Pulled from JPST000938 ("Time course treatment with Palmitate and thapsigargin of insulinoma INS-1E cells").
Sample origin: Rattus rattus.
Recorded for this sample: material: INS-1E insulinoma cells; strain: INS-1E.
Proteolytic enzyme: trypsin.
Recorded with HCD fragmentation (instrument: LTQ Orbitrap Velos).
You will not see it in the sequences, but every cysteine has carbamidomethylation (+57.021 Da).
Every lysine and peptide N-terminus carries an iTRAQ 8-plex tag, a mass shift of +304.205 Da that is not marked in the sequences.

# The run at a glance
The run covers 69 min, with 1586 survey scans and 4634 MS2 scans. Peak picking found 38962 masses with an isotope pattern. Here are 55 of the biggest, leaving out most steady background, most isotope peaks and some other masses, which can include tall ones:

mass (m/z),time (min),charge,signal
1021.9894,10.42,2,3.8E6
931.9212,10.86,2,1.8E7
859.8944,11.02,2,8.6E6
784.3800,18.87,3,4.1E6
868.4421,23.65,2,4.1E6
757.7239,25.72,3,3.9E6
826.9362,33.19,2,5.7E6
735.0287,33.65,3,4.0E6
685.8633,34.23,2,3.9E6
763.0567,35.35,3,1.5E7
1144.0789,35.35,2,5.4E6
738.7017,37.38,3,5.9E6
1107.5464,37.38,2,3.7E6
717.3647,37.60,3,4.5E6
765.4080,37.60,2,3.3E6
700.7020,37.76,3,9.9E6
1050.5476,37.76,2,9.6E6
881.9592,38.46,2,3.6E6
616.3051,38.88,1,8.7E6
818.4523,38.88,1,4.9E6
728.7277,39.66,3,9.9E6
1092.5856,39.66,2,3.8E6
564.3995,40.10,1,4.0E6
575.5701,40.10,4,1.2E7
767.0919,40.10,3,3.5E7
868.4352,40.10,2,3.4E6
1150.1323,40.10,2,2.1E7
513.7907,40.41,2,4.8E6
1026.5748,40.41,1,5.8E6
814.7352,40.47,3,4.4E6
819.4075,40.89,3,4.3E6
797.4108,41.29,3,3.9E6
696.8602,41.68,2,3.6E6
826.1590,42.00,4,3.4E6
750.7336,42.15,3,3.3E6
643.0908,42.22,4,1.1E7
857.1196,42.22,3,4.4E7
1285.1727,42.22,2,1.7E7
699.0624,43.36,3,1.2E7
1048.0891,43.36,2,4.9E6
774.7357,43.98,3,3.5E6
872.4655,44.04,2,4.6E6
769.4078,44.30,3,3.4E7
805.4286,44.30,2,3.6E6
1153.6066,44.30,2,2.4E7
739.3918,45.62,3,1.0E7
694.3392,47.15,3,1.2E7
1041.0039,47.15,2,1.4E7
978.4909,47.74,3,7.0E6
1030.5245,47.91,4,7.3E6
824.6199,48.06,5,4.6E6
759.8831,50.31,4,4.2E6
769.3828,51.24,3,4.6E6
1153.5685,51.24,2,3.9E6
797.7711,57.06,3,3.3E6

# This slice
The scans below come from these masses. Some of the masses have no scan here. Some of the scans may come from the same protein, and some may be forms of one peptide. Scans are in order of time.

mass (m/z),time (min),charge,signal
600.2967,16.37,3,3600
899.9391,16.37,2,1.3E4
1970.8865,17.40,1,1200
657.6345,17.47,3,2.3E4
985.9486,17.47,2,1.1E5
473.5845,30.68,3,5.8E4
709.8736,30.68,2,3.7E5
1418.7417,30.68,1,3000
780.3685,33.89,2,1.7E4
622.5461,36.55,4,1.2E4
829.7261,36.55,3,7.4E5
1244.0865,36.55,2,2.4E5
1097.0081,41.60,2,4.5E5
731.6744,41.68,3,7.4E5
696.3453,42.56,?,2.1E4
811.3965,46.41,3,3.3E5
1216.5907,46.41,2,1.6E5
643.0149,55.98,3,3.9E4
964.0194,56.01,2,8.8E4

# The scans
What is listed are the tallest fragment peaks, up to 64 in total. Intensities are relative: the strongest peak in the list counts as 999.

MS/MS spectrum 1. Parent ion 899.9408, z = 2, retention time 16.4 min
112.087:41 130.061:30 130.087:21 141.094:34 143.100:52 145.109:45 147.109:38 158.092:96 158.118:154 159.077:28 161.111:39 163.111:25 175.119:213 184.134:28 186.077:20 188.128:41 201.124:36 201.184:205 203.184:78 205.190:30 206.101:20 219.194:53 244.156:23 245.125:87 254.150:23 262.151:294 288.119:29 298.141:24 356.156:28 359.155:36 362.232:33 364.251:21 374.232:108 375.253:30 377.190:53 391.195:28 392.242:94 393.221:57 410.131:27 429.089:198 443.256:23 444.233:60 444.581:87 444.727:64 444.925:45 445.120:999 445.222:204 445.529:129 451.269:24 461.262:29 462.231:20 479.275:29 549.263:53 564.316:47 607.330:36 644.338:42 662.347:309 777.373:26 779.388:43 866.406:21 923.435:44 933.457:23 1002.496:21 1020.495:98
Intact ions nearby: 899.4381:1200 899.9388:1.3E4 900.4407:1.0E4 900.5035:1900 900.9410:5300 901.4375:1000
Sequence: SSQGDSGVDLSAESR
Probability: 99%
Runners-up: none close
Source protein: Proline-rich coiled-coil 2B (Prrc2b, D3ZZ51, Rattus norvegicus)
Fragment matches: y6+ = 662.35; y2+ = 262.15; y1+ = 175.12; y10+ = 1020.50; y1-NH3+ = 158.09; b1+ = 392.24; y2-NH3+ = 245.13; y5+ = 549.26; b7+ = 923.44; b5+ = 779.39; y6-H2O+ = 644.34; imm(R-NH3) = 112.09; DSGV internal = 359.16; b3+ = 607.33; SAE internal = 288.12; b2+ = 479.28; b2-H2O+ = 461.26; y3+ = 391.20; y7+ = 777.37; y9+ = 933.46; a1+ = 364.25; y10-H2O+ = 1002.50; b6+ = 866.41; y4+ = 462.23

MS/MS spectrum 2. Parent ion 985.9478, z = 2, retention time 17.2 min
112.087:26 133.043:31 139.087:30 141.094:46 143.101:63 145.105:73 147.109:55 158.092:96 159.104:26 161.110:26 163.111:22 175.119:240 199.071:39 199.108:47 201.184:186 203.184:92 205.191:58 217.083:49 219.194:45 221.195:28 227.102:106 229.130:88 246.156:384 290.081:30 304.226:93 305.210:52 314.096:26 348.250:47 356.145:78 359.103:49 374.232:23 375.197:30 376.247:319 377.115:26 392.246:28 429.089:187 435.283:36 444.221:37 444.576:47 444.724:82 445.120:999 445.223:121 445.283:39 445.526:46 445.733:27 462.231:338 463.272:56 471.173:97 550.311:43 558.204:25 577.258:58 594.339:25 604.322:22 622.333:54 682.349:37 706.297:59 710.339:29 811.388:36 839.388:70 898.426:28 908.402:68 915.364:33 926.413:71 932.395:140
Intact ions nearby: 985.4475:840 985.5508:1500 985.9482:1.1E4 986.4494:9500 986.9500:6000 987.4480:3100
Sequence: ASSCESIPEEDSEAR
Probability: 99%
Runners-up: none close
Source protein: A-kinase anchor protein SPHKAP (Sphkap, P0C6C0, Rattus norvegicus)
Fragment matches: y2+ = 246.16; y4+ = 462.23; b1+ = 376.25; y1+ = 175.12; y8+ = 932.40; PE internal = 227.10; PEED internal = 471.17; y1-NH3+ = 158.09; y2-NH3+ = 229.13; PEE internal = 356.15; b6+ = 926.41; b5+ = 839.39; b6-H2O+ = 908.40; y6+ = 706.30; y5+ = 577.26; b2+ = 463.27; tag ion = 305.21; SCE-H2O internal = 359.10; ES internal = 217.08; a1+ = 348.25; PE-CO internal = 199.11; b3+ = 550.31; ES-H2O internal = 199.07; a4+ = 682.35; y4-H2O+ = 444.22; a2+ = 435.28; a5+ = 811.39; y8-NH3+ = 915.36; imm(C(cam)) = 133.04; CE internal = 290.08; y3+ = 375.20; b4+ = 710.34; a6+ = 898.43; imm(R-NH3) = 112.09; SCE internal = 377.12; PEEDS internal = 558.20

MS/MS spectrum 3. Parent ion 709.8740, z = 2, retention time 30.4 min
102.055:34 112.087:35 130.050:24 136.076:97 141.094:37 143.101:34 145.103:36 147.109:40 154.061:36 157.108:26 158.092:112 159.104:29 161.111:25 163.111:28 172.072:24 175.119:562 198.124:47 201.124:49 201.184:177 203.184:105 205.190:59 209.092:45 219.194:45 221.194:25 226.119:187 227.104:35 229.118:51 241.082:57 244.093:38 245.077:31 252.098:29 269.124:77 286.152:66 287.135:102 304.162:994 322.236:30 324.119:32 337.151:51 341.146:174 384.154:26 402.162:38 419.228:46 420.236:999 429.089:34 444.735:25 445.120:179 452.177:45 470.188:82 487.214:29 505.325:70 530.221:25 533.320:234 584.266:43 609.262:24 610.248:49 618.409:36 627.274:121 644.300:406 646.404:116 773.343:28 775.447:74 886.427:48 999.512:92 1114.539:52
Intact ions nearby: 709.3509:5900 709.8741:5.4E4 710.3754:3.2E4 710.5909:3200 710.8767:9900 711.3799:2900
Sequence: DILEPQDER
Probability: 99%
Runners-up: none close
Source protein: Lipopolysaccharide-responsive and beige-like anchor protein (Lrba, A0A0G2JYR4, Rattus norvegicus)
Fragment matches: b1+ = 420.24; y2+ = 304.16; y1+ = 175.12; y5+ = 644.30; b2+ = 533.32; PQ internal = 226.12; PQD internal = 341.15; y5-NH3+ = 627.27; b3+ = 646.40; y1-NH3+ = 158.09; y2-NH3+ = 287.14; y8+ = 999.51; EPQD internal = 470.19; b4+ = 775.45; a2+ = 505.33; y2-H2O+ = 286.15; y7+ = 886.43; PQ-CO internal = 198.12; EP-H2O internal = 209.09; y3-NH3+ = 402.16; QD internal = 244.09; a3+ = 618.41; EP internal = 227.10; imm(R-NH3) = 112.09; imm(E) = 102.06; DE internal = 245.08; y6+ = 773.34; y1-H2O+ = 157.11; y4-NH3+ = 530.22

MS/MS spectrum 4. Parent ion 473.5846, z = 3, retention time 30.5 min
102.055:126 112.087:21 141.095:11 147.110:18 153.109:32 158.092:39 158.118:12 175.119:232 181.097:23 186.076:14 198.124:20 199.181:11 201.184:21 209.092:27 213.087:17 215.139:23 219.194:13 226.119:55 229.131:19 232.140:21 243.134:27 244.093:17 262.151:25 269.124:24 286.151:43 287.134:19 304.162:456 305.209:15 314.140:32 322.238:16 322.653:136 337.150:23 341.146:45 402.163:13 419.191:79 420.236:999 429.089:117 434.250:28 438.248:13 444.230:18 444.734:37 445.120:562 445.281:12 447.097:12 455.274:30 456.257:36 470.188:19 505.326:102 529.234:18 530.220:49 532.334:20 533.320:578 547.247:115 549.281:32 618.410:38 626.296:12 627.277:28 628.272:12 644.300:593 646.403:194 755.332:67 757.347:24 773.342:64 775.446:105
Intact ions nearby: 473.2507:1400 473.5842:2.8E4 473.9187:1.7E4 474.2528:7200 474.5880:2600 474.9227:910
The same neutral mass as scan 3, in a different charge state and at about the same time. Shared peaks include scan 3's b1+, b2+, b3+, b4+, y1+, y2+, y5+ and y6+.
Sequence: DILEPQDER
Probability: 99%
Runners-up: none close
Source protein: Lipopolysaccharide-responsive and beige-like anchor protein (Lrba, A0A0G2JYR4, Rattus norvegicus)
Fragment matches: b1+ = 420.24; y5+ = 644.30; b2+ = 533.32; y2+ = 304.16; y1+ = 175.12; b3+ = 646.40; y5++ = 322.65; imm(E) = 102.06; y4+ = 547.25; b4+ = 775.45; a2+ = 505.33; y3+ = 419.19; y6-H2O+ = 755.33; y6+ = 773.34; PQ internal = 226.12; y4-NH3+ = 530.22; PQD internal = 341.15; y2-H2O+ = 286.15; y1-NH3+ = 158.09; a3+ = 618.41; y5-NH3++ = 314.14; y5-NH3+ = 627.28; LE internal = 243.13; LE-CO internal = 215.14; imm(R-NH3) = 112.09; PQ-CO internal = 198.12; y2-NH3+ = 287.13; EPQD internal = 470.19; y4-H2O+ = 529.23; QD internal = 244.09; tag ion = 305.21; y3-NH3+ = 402.16; y5-NH3+ iso1 = 628.27

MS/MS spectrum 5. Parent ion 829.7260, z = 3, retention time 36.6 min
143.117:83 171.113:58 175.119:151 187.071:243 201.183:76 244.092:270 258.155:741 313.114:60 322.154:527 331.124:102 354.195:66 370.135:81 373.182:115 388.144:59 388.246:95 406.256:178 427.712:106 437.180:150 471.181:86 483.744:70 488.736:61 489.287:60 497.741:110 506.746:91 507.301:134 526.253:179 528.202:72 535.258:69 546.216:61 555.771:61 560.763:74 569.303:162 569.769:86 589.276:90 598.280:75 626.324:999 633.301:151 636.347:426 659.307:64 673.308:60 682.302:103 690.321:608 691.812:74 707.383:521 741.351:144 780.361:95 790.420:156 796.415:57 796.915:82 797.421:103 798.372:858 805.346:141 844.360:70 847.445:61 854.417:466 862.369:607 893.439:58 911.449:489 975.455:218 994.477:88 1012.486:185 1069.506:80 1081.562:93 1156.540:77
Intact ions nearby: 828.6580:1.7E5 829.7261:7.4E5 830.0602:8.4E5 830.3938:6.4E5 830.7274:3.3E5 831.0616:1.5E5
Sequence: TTEAM(+15.99)GTGSGEGLLGDGPVDM(+15.99)R
Probability: 99%
Runners-up: none close
Source protein: GATA zinc finger domain containing 2A (Gatad2a, A0ABK0LDI1, Rattus norvegicus)
Fragment matches: y6-CH4SO+ = 626.32; y8-CH4SO+ = 798.37; y2-CH4SO+ = 258.16; y6+ = 690.32; y8+ = 862.37; y2+ = 322.15; b4+ = 707.38; b6+ = 911.45; b5+ = 854.42; b3+ = 636.35; GEG internal = 244.09; GE internal = 187.07; y9+ = 975.46; b7+ = 1012.49; b1+ = 406.26; y5-CH4SO+ = 569.30; b5-CH4SO+ = 790.42; y1+ = 175.12; y5+ = 633.30; y3+ = 437.18; y7-CH4SO+ = 741.35; y7+ = 805.35; b2+ = 507.30; y3-CH4SO+ = 373.18; GSGE internal = 331.12; y16-NH3++ = 780.36; y11-CH4SO+ = 1081.56; b7-H2O+ = 994.48; GL-CO internal = 143.12; b8+ = 1069.51; b9+ = 1156.54; y8-H2O+ = 844.36; b6-CH4SO+ = 847.45; b2-H2O+ = 489.29; GL internal = 171.11; b6-H2O+ = 893.44

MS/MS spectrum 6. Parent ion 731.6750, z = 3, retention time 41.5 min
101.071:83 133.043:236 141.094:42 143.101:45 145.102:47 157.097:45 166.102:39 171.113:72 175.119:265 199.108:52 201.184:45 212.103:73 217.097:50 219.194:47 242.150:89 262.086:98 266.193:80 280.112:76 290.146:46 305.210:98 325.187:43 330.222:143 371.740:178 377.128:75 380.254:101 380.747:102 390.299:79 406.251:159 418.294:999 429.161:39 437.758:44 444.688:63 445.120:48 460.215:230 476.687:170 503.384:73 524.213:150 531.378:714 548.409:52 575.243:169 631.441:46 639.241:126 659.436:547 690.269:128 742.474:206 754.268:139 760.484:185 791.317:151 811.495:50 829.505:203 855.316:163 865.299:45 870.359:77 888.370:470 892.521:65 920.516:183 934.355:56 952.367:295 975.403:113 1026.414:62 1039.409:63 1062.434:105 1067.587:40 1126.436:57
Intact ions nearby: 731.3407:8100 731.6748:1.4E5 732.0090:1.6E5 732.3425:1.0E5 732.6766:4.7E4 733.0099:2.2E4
Sequence: LLQTCFSSPTDDSM(+15.99)DR
Probability: 99%
Runners-up: none close
Source protein: Hsp70-binding protein 1 (Hspbp1, Q6IMX7, Rattus norvegicus)
Fragment matches: b1+ = 418.29; b2+ = 531.38; b3+ = 659.44; y15++ = 888.37; y8+ = 952.37; y1+ = 175.12; imm(C(cam)) = 133.04; y4-CH4SO+ = 460.22; b4-H2O+ = 742.47; b4+ = 760.48; b5+ = 920.52; y8++ = 476.69; y5-CH4SO+ = 575.24; y7+ = 855.32; y7-CH4SO+ = 791.32; y4+ = 524.21; y6+ = 754.27; y6-CH4SO+ = 690.27; y5+ = 639.24; y9-CH4SO+ = 975.40; y10-CH4SO+ = 1062.43; tag ion = 305.21; TC internal = 262.09; LQ internal = 242.15; imm(Q) = 101.07; a1+ = 390.30; a2+ = 503.38; PT-CO internal = 171.11; a5+ = 892.52; y9+ = 1039.41; y8-CH4SO++ = 444.69; y10+ = 1126.44; y8-H2O+ = 934.36; PT internal = 199.11; y2+ = 290.15; a3+ = 631.44; b6+ = 1067.59; PTDD internal = 429.16

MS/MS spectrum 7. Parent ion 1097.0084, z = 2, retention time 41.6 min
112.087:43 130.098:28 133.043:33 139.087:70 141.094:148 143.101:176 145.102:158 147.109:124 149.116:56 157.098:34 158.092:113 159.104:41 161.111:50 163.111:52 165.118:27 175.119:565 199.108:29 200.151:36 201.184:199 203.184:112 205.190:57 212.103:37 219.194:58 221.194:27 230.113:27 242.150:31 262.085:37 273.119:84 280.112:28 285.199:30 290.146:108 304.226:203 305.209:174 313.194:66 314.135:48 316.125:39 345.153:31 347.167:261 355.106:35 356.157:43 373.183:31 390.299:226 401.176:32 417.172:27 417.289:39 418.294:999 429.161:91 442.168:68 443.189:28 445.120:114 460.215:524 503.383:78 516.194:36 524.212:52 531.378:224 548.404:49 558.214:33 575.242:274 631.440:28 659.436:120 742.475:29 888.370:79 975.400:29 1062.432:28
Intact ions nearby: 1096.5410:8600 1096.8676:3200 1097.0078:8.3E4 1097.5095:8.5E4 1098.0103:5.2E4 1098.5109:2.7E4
The same neutral mass as scan 6, in a different charge state and at about the same time. Recurring here: scan 6's b1+, b2+, b3+, y1+, y2+, y4+ and y15++.
Sequence: LLQTCFSSPTDDSM(+15.99)DR
Probability: 90%
Runners-up: none close
Source protein: Hsp70-binding protein 1 (Hspbp1, Q6IMX7, Rattus norvegicus)
Fragment matches: b1+ = 418.29; y1+ = 175.12; y4-CH4SO+ = 460.22; y5-CH4SO+ = 575.24; a1+ = 390.30; b2+ = 531.38; tag ion = 305.21; b3+ = 659.44; y1-NH3+ = 158.09; y2+ = 290.15; PTDD internal = 429.16; y2-NH3+ = 273.12; y15++ = 888.37; a2+ = 503.38; y4+ = 524.21; PTD internal = 314.14; imm(R-NH3) = 112.09; TC internal = 262.09; QT-H2O internal = 212.10; PTDDS internal = 516.19; imm(C(cam)) = 133.04; LQ internal = 242.15; y3-CH4SO+ = 373.18; y9-CH4SO+ = 975.40; b4-H2O+ = 742.48; PT internal = 199.11; y10-CH4SO+ = 1062.43; a3+ = 631.44; QT internal = 230.11

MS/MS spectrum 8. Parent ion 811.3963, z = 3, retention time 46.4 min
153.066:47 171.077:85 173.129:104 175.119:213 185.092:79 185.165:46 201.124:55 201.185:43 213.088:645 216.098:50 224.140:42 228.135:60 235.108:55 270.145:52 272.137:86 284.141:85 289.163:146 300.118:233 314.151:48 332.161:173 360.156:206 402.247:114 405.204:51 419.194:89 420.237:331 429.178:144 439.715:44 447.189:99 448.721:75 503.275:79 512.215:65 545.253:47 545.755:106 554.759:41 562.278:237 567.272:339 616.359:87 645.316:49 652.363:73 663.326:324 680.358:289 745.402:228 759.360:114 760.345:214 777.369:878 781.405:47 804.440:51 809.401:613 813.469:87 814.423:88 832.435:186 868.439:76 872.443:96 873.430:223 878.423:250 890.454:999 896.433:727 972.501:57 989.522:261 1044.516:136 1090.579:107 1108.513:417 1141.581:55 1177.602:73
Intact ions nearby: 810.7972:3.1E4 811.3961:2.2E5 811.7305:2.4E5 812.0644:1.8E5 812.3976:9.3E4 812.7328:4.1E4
Sequence: DM(+15.99)LESPDFSTVLNTCLNR
Probability: 99%
Runners-up: none close
Source protein: Peroxisomal biogenesis factor 3 (Pex3, Q9JJK4, Rattus norvegicus)
Fragment matches: y7+ = 890.45; y6+ = 777.37; b5+ = 896.43; PD internal = 213.09; b4+ = 809.40; b7+ = 1108.51; b2+ = 567.27; b1+ = 420.24; y5+ = 663.33; b3+ = 680.36; y8+ = 989.52; b5-H2O+ = 878.42; y4+ = 562.28; SPD internal = 300.12; b4-CH4SO+ = 745.40; y7-NH3+ = 873.43; y6-NH3+ = 760.35; y1+ = 175.12; PDF internal = 360.16; b5-CH4SO+ = 832.44; y2+ = 289.16; b7-CH4SO+ = 1044.52; y6-H2O+ = 759.36; y3+ = 402.25; y9+ = 1090.58; TV-CO internal = 173.13; SPDF internal = 447.19; y7-H2O+ = 872.44; b3-CH4SO+ = 616.36; y2-NH3+ = 272.14; SP internal = 185.09; b2-CH4SO+ = 503.28; a5+ = 868.44; y10+ = 1177.60; a3+ = 652.36; LN internal = 228.14; y8-NH3+ = 972.50; TV internal = 201.12; FS internal = 235.11; NT internal = 216.10; y5-H2O+ = 645.32; a4+ = 781.41; y4-NH3+ = 545.25

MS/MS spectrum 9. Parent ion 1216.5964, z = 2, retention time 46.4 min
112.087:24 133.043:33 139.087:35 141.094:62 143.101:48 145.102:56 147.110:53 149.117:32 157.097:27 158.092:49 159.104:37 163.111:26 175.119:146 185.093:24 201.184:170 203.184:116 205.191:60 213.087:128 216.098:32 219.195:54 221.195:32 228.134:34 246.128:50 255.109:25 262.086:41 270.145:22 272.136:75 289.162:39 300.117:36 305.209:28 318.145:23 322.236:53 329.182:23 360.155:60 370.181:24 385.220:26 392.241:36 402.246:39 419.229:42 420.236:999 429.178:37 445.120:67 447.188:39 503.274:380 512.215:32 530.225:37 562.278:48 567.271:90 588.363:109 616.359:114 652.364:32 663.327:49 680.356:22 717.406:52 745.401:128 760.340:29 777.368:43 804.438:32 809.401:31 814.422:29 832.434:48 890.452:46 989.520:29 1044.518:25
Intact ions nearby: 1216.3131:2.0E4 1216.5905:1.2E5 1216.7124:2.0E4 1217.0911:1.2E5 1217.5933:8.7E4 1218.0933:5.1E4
Same neutral mass as scan 8, at another charge and at about the same time. Recurring here: that scan's y1+, y2+, y3+, y4+, y5+, y6+, y7+ and y8+.
Sequence: DM(+15.99)LESPDFSTVLNTCLNR
Probability: 90%
Runners-up: none close
Source protein: Peroxisomal biogenesis factor 3 (Pex3, Q9JJK4, Rattus norvegicus)
Fragment matches: b1+ = 420.24; b2-CH4SO+ = 503.27; y1+ = 175.12; b4-CH4SO+ = 745.40; PD internal = 213.09; b3-CH4SO+ = 616.36; b2+ = 567.27; y2-NH3+ = 272.14; PDF internal = 360.16; y5+ = 663.33; y1-NH3+ = 158.09; b5-CH4SO+ = 832.43; y4+ = 562.28; y7+ = 890.45; y6+ = 777.37; TC internal = 262.09; SPDF internal = 447.19; y3+ = 402.25; y2+ = 289.16; a1+ = 392.24; SPD internal = 300.12; LN internal = 228.13; imm(C(cam)) = 133.04; NT internal = 216.10; a3+ = 652.36; b4+ = 809.40; y6-NH3+ = 760.34; y8+ = 989.52; tag ion = 305.21; SP-CO internal = 157.10; y3-NH3+ = 385.22; b7-CH4SO+ = 1044.52; imm(R-NH3) = 112.09; SP internal = 185.09; LNT internal = 329.18; b3+ = 680.36

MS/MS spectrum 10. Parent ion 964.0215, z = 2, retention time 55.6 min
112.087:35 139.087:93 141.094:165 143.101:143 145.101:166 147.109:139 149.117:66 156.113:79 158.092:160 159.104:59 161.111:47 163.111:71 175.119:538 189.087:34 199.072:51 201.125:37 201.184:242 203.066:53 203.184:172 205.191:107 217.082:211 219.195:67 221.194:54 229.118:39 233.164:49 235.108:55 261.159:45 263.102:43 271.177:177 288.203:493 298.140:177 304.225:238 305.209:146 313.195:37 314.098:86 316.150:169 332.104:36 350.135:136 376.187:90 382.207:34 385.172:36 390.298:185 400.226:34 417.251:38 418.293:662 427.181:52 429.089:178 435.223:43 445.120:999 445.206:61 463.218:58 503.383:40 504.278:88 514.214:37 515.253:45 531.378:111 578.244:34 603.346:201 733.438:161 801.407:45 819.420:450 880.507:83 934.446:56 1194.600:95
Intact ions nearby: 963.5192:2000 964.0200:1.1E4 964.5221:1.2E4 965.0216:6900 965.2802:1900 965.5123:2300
Sequence: LLSDFLDSEVSELR
Probability: 99%
Runners-up: none close
Source protein: Non-SMC condensin I complex, subunit G (Ncapg, D3ZD72, Rattus norvegicus)
Fragment matches: b1+ = 418.29; y1+ = 175.12; y2+ = 288.20; y7+ = 819.42; SE internal = 217.08; y5+ = 603.35; a1+ = 390.30; y2-NH3+ = 271.18; LSD-H2O internal = 298.14; LSD internal = 316.15; b4+ = 733.44; y1-NH3+ = 158.09; tag ion = 305.21; SDF internal = 350.14; b2+ = 531.38; y10+ = 1194.60; DFL internal = 376.19; y4+ = 504.28; DSE-H2O internal = 314.10; b5+ = 880.51; LSDF internal = 463.22; y8+ = 934.45; DF-CO internal = 235.11; SD internal = 203.07; SE-H2O internal = 199.07; FL-CO internal = 233.16; y7-H2O+ = 801.41; FL internal = 261.16; DF internal = 263.10; a2+ = 503.38; LD internal = 229.12; LS internal = 201.13; DSE internal = 332.10; imm(R-NH3) = 112.09; SE-CO internal = 189.09

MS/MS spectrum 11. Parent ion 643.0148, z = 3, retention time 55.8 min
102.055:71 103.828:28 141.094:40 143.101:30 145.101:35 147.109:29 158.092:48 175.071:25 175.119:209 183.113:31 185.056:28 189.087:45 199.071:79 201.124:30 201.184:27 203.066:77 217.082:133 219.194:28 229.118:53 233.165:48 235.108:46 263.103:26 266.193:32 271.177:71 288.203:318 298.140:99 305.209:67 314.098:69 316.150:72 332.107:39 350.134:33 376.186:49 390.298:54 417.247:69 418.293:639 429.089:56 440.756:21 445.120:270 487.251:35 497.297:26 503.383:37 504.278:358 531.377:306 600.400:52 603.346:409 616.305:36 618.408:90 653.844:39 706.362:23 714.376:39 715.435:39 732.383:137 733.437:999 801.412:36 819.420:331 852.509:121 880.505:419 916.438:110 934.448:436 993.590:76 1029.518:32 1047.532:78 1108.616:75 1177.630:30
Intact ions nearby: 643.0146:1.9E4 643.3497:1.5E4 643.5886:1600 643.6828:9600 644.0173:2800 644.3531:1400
Same neutral mass as scan 10, in a different charge state and at about the same time. Shared peaks include that scan's b4+, b5+, y1+, y2+, y4+, y5+, y7+ and y8+.
Sequence: LLSDFLDSEVSELR
Probability: 99%
Runners-up: none close
Source protein: Non-SMC condensin I complex, subunit G (Ncapg, D3ZD72, Rattus norvegicus)
Fragment matches: b4+ = 733.44; b1+ = 418.29; y8+ = 934.45; b5+ = 880.51; y5+ = 603.35; y4+ = 504.28; y7+ = 819.42; y2+ = 288.20; b2+ = 531.38; y1+ = 175.12; y6+ = 732.38; SE internal = 217.08; a5+ = 852.51; y8-H2O+ = 916.44; LSD-H2O internal = 298.14; b3+ = 618.41; SE-H2O internal = 199.07; y9+ = 1047.53; SD internal = 203.07; b6+ = 993.59; b7+ = 1108.62; LSD internal = 316.15; y2-NH3+ = 271.18; imm(E) = 102.06; y3+ = 417.25; DSE-H2O internal = 314.10; tag ion = 305.21; a1+ = 390.30; LD internal = 229.12; b3-H2O+ = 600.40; DFL internal = 376.19; y1-NH3+ = 158.09; DF-CO internal = 235.11; SE-CO internal = 189.09; y6-H2O+ = 714.38; DSE internal = 332.11; b4-H2O+ = 715.44; a2+ = 503.38; y7-H2O+ = 801.41; y4-NH3+ = 487.25; SDF internal = 350.13; y9-H2O+ = 1029.52; LS-H2O internal = 183.11; LS internal = 201.12; b8-H2O+ = 1177.63; SD-H2O internal = 185.06; DF internal = 263.10; SD-CO internal = 175.07

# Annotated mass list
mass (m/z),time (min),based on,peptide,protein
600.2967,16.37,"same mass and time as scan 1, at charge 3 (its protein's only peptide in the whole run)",SSQGDSGVDLSAESR,Prrc2b (rests on one peptide)
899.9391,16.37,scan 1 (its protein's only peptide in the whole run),SSQGDSGVDLSAESR,Prrc2b (rests on one peptide)
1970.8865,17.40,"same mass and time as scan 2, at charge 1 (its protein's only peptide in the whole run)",ASSCESIPEEDSEAR,Sphkap (rests on one peptide)
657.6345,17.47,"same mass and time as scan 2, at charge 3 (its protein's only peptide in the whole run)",ASSCESIPEEDSEAR,Sphkap (rests on one peptide)
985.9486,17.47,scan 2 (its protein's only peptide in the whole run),ASSCESIPEEDSEAR,Sphkap (rests on one peptide)
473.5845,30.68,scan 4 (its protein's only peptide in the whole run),DILEPQDER,Lrba (rests on one peptide)
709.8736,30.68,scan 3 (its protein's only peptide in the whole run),DILEPQDER,Lrba (rests on one peptide)
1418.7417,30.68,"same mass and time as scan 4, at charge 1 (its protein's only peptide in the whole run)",DILEPQDER,Lrba (rests on one peptide)
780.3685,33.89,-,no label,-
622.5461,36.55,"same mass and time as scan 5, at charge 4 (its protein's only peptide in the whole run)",TTEAM(+15.99)GTGSGEGLLGDGPVDM(+15.99)R,Gatad2a (rests on one peptide)
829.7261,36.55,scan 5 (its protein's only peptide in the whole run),TTEAM(+15.99)GTGSGEGLLGDGPVDM(+15.99)R,Gatad2a (rests on one peptide)
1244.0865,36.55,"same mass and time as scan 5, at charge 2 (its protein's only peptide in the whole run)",TTEAM(+15.99)GTGSGEGLLGDGPVDM(+15.99)R,Gatad2a (rests on one peptide)
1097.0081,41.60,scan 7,LLQTCFSSPTDDSM(+15.99)DR,Hspbp1
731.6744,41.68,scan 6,LLQTCFSSPTDDSM(+15.99)DR,Hspbp1
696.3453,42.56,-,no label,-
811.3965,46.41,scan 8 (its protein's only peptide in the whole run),DM(+15.99)LESPDFSTVLNTCLNR,Pex3 (rests on one peptide)
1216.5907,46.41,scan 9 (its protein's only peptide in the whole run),DM(+15.99)LESPDFSTVLNTCLNR,Pex3 (rests on one peptide)
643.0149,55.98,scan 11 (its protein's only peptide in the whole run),LLSDFLDSEVSELR,Ncapg (rests on one peptide)
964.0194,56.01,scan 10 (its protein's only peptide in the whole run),LLSDFLDSEVSELR,Ncapg (rests on one peptide)